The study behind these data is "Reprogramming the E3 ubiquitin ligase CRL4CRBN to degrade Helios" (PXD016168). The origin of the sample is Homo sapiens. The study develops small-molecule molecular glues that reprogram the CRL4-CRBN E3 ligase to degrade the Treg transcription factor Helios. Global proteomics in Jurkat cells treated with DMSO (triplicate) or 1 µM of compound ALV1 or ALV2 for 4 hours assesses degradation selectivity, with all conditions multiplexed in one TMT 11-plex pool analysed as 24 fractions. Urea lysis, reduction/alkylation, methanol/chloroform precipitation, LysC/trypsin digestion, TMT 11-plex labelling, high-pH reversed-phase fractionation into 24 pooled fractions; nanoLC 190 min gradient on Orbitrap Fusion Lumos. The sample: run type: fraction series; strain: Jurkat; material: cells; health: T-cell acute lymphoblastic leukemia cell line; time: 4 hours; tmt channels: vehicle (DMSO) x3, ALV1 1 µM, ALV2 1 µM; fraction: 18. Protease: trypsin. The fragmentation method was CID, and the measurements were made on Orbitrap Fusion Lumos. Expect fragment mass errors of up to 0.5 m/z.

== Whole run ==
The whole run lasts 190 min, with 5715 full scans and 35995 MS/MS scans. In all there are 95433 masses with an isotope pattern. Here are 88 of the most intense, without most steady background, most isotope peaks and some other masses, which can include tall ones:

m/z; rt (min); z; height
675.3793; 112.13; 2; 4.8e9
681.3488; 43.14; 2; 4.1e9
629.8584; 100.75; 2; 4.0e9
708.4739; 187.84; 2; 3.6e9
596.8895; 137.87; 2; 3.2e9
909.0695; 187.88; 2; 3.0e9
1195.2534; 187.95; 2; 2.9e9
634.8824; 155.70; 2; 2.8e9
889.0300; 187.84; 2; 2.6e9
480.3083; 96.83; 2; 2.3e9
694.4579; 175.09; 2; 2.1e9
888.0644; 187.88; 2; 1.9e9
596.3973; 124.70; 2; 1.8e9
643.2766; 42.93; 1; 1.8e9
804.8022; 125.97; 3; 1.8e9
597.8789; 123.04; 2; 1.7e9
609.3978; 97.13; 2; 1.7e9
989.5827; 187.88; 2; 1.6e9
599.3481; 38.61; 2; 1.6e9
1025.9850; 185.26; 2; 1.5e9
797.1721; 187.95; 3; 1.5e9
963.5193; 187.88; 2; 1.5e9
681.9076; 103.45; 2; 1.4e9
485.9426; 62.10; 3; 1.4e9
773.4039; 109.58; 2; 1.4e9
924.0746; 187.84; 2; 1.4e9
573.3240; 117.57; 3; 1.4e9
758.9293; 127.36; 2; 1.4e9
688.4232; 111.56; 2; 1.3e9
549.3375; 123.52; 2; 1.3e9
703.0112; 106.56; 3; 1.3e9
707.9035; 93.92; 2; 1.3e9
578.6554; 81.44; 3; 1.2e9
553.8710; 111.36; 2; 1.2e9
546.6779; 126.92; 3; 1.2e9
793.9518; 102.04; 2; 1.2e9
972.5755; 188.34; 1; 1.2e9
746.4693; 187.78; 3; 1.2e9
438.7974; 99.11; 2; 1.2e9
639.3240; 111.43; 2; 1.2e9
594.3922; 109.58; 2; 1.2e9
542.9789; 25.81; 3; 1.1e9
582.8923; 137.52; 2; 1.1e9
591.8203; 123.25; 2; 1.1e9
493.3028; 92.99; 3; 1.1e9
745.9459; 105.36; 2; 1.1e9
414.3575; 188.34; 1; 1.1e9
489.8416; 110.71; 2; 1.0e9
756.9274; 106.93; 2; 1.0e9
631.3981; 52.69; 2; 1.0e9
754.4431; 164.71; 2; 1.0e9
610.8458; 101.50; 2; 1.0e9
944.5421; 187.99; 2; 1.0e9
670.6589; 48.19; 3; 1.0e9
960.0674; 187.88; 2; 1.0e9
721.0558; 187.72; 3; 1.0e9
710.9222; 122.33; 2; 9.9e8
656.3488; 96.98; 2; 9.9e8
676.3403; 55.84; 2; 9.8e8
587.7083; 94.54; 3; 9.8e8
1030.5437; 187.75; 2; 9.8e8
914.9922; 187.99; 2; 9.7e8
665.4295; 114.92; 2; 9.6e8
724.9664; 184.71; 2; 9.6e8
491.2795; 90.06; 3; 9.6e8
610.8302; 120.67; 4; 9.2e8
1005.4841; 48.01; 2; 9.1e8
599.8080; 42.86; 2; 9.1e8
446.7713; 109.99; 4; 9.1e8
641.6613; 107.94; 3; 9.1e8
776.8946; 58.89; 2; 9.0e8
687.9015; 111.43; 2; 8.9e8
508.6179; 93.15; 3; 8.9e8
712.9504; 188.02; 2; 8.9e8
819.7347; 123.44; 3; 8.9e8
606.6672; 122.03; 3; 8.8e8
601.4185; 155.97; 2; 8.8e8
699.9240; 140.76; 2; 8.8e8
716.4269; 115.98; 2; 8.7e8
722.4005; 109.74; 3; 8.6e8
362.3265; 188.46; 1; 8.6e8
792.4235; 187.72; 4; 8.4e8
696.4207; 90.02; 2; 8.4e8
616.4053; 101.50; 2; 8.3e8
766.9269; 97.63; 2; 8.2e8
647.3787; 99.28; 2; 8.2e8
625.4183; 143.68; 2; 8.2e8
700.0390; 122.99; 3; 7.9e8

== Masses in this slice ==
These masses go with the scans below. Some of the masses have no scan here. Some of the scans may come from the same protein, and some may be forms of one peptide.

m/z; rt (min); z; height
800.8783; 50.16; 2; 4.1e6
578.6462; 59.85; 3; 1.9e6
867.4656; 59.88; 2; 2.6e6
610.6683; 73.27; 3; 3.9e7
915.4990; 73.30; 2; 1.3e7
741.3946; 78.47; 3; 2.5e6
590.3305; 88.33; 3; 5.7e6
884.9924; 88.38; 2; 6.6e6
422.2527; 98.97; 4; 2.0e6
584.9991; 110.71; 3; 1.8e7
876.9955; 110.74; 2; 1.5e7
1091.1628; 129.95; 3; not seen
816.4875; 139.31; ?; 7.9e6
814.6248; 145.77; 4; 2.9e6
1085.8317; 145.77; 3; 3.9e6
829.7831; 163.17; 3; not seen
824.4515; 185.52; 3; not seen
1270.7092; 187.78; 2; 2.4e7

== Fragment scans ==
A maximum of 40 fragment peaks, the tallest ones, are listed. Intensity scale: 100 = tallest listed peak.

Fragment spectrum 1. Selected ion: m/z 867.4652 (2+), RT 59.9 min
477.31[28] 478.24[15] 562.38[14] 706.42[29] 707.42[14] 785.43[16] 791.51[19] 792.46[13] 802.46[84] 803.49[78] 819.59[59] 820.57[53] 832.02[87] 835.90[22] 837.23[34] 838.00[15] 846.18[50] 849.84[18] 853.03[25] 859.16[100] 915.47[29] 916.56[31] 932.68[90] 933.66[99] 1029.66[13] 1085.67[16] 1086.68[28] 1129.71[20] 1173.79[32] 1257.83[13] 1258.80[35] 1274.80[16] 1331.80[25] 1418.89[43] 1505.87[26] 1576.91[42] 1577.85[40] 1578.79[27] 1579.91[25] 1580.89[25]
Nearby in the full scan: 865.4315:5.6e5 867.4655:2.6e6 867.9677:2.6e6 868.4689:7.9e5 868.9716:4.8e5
Fragment annotation:
b8: 932.68
y7: 802.46
b7: 819.59
y8: 915.47
b6: 706.42
y4: 477.31
a7: 791.51
y7-NH3: 785.43
y10: 1085.67
b6 M+1: 707.42
b4: 562.38
b11: 1257.83
b9: 1029.66
Best hit: (tmt)-SSGTSGLLPVEQSSR 99%

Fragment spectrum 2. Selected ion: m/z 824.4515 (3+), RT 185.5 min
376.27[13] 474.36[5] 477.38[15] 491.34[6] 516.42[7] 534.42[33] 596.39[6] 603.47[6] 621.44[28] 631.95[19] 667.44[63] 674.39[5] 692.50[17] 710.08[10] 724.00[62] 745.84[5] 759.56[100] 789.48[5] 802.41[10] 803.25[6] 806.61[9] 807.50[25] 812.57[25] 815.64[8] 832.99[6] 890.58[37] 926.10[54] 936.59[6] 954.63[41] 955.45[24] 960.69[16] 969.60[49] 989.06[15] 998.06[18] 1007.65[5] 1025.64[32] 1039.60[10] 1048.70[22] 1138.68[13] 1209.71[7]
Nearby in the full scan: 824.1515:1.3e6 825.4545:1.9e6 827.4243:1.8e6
Fragment annotation:
b13++: 759.56
b11++: 667.44
b12++: 724.00
b16++: 926.10
b17++: 969.60
y7: 954.63
b15++: 890.58
y3: 534.42
y8: 1025.64
y4: 621.44
y6: 807.50
y7 M+1: 955.45
b19++: 1048.70
b10++ or y11-H2O++: 631.95
b18++: 998.06
y5: 692.50
b17-H2O++: 960.69
b18-H2O++: 989.06
y2: 477.38
y9: 1138.68
y1: 376.27
b19-H2O++: 1039.60
y3-H2O: 516.42
y10: 1209.71
y7-H2O: 936.59
b7++: 491.34
b14++: 832.99
y4-H2O: 603.47
y5-H2O: 674.39
b2: 474.36
y13++: 745.84
y8-H2O: 1007.65
Best hit: (tmt)-MIPAHDSPLAALAFDASGTK(tmt) 99%

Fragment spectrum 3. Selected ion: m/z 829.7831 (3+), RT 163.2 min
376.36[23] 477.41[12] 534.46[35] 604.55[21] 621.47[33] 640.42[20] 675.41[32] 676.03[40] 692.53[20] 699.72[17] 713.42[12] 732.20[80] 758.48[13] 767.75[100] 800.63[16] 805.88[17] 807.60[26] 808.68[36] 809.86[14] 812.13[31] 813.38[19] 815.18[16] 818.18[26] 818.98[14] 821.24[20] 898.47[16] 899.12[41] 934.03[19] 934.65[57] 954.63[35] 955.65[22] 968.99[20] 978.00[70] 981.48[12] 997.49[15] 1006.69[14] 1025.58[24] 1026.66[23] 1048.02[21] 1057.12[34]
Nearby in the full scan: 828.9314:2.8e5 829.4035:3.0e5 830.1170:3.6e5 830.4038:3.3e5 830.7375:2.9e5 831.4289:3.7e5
Relative to scan 2, the neutral mass is about 15.99 Da heavier. Shared peaks include scan 2's y1, y2, y3, y4, y5, y6, y7 and y8. Shifted by that mass, divided by the ion's charge: that scan's b11++ to 675.41, b12++ to 732.20, b13++ to 767.75, b15++ to 898.47, b16++ to 934.03.
Fragment annotation:
b13++: 767.75
b12++: 732.20
b17++: 978.00
y7: 954.63
y3: 534.46
y4: 621.47
b11++: 675.41
y6: 807.60
y8: 1025.58
y1: 376.36
y7 M+1: 955.65
b9++: 604.55
y5: 692.53
b16++: 934.03
b15++: 898.47
b13-H2O++: 758.48
y2: 477.41
Best hit: (tmt)-M(ox)IPAHDSPLAALAFDASGTK(tmt) 99%

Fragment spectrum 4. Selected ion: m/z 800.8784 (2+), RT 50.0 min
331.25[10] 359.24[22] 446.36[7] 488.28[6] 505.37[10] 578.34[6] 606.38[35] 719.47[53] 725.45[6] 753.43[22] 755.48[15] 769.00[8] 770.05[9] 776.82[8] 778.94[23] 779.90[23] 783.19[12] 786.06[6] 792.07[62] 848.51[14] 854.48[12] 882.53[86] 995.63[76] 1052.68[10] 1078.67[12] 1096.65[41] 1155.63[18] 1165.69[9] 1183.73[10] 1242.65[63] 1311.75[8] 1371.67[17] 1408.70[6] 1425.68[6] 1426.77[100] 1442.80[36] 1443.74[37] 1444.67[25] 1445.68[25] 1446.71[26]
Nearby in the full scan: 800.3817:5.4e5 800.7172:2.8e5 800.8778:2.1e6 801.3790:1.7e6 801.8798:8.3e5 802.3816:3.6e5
Fragment annotation:
b10: 1426.77
b5: 882.53
y8: 995.63
y10: 1242.65
precursor-H2O++: 792.07
y6: 719.47
b7: 1096.65
y5 or b3: 606.38
b4: 753.43
b1: 359.24
y9: 1155.63
y7: 848.51
a5: 854.48
b7-H2O: 1078.67
y4: 505.37
b8: 1183.73
a1: 331.25
b8-H2O: 1165.69
b9: 1311.75
b2: 446.36
b10-H2O: 1408.70
y4-NH3: 488.28
a4: 725.45
Best hit: (tmt)-ESC(cam)FELTSQDR 99%

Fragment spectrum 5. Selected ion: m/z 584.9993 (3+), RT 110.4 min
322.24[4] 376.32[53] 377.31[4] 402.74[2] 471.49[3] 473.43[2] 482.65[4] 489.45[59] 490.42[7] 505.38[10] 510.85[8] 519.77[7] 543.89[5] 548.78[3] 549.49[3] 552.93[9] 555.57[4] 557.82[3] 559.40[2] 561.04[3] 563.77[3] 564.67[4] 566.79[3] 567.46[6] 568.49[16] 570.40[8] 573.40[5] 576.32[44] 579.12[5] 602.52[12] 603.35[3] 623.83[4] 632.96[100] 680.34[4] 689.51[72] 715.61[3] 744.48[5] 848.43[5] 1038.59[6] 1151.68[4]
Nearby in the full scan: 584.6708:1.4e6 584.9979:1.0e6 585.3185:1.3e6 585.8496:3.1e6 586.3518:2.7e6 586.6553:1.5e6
Fragment annotation:
b11++: 689.51
y2: 489.45
y1: 376.32
b9++: 576.32
y3: 602.52
b8-H2O++: 510.85
b8++: 519.77
b9-H2O++: 567.46
b8: 1038.59
y1 M+1: 377.31
b9: 1151.68
y2-H2O: 471.49
y3 M+1: 603.35
y4: 715.61
b3-H2O: 559.40
b6-H2O++: 402.74
Best hit: (tmt)-EMSGSTSELLIK(tmt) 90%

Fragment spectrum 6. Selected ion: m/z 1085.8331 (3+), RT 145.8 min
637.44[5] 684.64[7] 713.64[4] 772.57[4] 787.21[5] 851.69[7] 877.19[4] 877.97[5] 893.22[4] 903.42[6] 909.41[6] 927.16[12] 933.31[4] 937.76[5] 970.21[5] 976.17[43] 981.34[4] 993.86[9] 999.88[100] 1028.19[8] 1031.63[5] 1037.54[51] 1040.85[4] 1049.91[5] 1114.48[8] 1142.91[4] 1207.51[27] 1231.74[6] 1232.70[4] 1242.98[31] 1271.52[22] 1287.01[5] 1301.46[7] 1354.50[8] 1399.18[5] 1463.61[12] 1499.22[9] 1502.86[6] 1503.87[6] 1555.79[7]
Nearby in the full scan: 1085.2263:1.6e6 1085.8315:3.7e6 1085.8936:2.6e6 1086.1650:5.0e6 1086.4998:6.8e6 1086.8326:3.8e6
Fragment annotation:
b27+++: 999.88
b28+++: 1037.54
b26+++: 976.17
b21++: 1242.98
b20++: 1207.51
b22++: 1271.52
b26++: 1463.61
b18++: 1114.48
b9: 1231.74
b15++: 937.76
y8: 772.57
b9 M+1: 1232.70
Best hit: (tmt)-IEPDMMGVEHGFETASHEGEAGPSAEALQ 99%

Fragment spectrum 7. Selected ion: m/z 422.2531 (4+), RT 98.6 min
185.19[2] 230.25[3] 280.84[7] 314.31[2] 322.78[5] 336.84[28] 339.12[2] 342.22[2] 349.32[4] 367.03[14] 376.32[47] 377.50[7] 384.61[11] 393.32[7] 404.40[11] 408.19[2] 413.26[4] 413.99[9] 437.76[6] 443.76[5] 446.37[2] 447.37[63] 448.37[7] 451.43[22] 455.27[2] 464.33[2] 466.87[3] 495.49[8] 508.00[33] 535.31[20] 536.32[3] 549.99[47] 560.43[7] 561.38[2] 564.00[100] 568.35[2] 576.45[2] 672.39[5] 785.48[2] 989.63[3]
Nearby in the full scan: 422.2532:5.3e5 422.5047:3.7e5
Fragment annotation:
b8++: 564.00
y2: 447.37
y1: 376.32
y7++: 508.00
b4++: 336.84
y6++: 451.43
b3: 535.31
y8+++ or b5-H2O++: 384.61
b9+++: 413.99
b7++: 495.49
b5++: 393.32
y3: 560.43
y1 M+1: 377.50
y3++: 280.84
y2 M+1: 448.37
b4: 672.39
y4++: 349.32
b6++: 466.87
b7: 989.63
b3 M+1: 536.32
b5: 785.48
y8++: 576.45
b2: 464.33
y3 M+1: 561.38
Best hit: (tmt)-SFAHIFGHIAK(tmt) 99%

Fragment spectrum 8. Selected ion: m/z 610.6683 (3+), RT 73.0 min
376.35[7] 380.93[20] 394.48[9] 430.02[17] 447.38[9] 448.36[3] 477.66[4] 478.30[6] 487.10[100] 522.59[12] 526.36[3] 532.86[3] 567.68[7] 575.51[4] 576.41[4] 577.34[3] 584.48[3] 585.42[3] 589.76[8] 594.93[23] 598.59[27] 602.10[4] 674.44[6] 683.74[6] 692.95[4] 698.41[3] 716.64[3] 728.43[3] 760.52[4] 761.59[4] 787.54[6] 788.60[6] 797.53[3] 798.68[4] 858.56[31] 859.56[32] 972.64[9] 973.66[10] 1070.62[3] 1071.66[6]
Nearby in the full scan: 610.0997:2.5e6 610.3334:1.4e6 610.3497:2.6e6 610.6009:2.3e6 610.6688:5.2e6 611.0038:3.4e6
Fragment annotation:
y7++: 487.10
b6: 858.56
y5++: 380.93
b6++: 430.02
y8++: 522.59
b5++: 394.48
y2: 447.38
y7: 972.64
y1: 376.35
b5: 787.54
b4: 674.44
y5: 760.52
y3: 576.41
b9-H2O++: 575.51
b8: 1070.62
b9++: 584.48
y2 M+1: 448.36
Best hit: (tmt)-SVEEIAPDPSEAK(tmt) 99%

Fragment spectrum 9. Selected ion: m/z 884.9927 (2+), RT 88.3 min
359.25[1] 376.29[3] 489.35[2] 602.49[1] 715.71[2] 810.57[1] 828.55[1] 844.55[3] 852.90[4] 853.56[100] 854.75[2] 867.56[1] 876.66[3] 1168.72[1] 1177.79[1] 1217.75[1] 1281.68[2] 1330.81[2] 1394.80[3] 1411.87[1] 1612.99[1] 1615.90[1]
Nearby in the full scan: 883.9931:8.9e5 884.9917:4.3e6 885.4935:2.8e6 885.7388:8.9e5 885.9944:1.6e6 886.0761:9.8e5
Compared with scan 5, this peptide measures about 15.99 Da heavier. The peaks in common include scan 5's y1, y2 and y3.
Fragment annotation:
y5: 844.55
y1: 376.29
y2: 489.35
y3: 602.49
Best hit: (tmt)-EM(ox)SGSTSELLIK(tmt) 90%

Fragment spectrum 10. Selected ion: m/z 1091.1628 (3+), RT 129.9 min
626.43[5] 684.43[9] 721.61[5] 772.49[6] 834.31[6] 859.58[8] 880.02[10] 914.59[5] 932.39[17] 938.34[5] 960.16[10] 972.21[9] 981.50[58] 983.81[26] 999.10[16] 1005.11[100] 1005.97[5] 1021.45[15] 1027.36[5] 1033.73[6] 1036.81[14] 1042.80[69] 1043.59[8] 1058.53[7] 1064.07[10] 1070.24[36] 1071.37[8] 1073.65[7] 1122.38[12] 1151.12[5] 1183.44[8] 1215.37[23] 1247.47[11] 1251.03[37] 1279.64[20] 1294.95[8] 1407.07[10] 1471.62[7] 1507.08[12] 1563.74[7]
Fragment annotation:
b27+++: 1005.11
b28+++: 1042.80
b26+++: 981.50
b21++: 1251.03
b20++: 1215.37
b18++: 1122.38
b27++: 1507.08
b9: 1247.47
b25++: 1407.07
b4: 684.43
y10: 972.21
b13++: 859.58
y25++: 1294.95
b26++: 1471.62
y8: 772.49
b25+++: 938.34
b24+++: 914.59
Best hit: (tmt)-IEPDMM(ox)GVEHGFETASHEGEAGPSAEALQ 50%; else (tmt)-IEPDM(ox)MGVEHGFETASHEGEAGPSAEALQ 40%
Localization is not certain.

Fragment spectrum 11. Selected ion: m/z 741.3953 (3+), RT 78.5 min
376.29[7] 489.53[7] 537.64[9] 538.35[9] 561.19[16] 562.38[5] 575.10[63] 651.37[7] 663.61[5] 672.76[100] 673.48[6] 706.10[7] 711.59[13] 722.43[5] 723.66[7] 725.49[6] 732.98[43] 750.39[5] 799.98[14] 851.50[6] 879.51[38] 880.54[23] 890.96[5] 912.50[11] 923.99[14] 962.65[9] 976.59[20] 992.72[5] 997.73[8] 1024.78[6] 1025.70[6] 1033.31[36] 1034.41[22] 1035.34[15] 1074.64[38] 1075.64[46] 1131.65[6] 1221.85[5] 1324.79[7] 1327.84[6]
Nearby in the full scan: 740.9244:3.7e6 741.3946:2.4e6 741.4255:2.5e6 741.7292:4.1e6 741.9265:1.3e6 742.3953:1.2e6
Fragment annotation:
y12++: 672.76
b7++: 575.10
b5: 879.51
y10: 1074.64
b10-H2O++: 711.59
y10++: 537.64
b9-H2O: 1324.79
b3: 651.37
y9++: 489.53
b16++: 1024.78
a5: 851.50
b7-NH3: 1131.65
b6: 992.72
a4: 722.43
b4: 750.39
Best hit: (tmt)-FC(cam)NVELRPPPASPQQPR 99%

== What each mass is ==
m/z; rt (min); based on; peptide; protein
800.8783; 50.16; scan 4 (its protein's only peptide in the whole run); (tmt)-ESC(cam)FELTSQDR; SKAP1 (rests on one peptide)
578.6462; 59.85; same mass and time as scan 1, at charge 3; (tmt)-SSGTSGLLPVEQSSR; PDE3B
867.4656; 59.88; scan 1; (tmt)-SSGTSGLLPVEQSSR; PDE3B
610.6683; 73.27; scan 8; (tmt)-SVEEIAPDPSEAK(tmt); RAD18
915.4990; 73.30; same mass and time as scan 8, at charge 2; (tmt)-SVEEIAPDPSEAK(tmt); RAD18
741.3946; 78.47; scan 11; (tmt)-FC(cam)NVELRPPPASPQQPR; PDE3B
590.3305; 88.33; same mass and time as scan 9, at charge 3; (tmt)-EM(ox)SGSTSELLIK(tmt); RAD18
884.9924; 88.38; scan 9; (tmt)-EM(ox)SGSTSELLIK(tmt); RAD18
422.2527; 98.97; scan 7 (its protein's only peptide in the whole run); (tmt)-SFAHIFGHIAK(tmt); KIF3A (rests on one peptide)
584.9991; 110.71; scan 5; (tmt)-EMSGSTSELLIK(tmt); RAD18
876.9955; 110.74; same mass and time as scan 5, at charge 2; (tmt)-EMSGSTSELLIK(tmt); RAD18
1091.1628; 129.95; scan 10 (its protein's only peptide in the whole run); (tmt)-IEPDMM(ox)GVEHGFETASHEGEAGPSAEALQ (site uncertain); NACC1 (rests on one peptide)
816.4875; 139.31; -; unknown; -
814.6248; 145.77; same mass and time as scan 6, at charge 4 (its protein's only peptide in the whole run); (tmt)-IEPDMMGVEHGFETASHEGEAGPSAEALQ; NACC1 (rests on one peptide)
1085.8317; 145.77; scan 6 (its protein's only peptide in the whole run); (tmt)-IEPDMMGVEHGFETASHEGEAGPSAEALQ; NACC1 (rests on one peptide)
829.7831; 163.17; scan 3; (tmt)-M(ox)IPAHDSPLAALAFDASGTK(tmt); WIPI2
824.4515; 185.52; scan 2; (tmt)-MIPAHDSPLAALAFDASGTK(tmt); WIPI2
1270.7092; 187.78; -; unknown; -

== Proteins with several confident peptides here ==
- Scans 1 and 11: 2 peptides of cGMP-inhibited 3',5'-cyclic phosphodiesterase 3B (PDE3B, Q13370). These scans cover residues 54-70 and 441-455 of its 1112 residues.
- Scans 5, 8 and 9: 2 peptides of E3 ubiquitin-protein ligase RAD18 (RAD18, Q9NS91). These scans cover residues 140-151 and 174-186 of its 495 residues.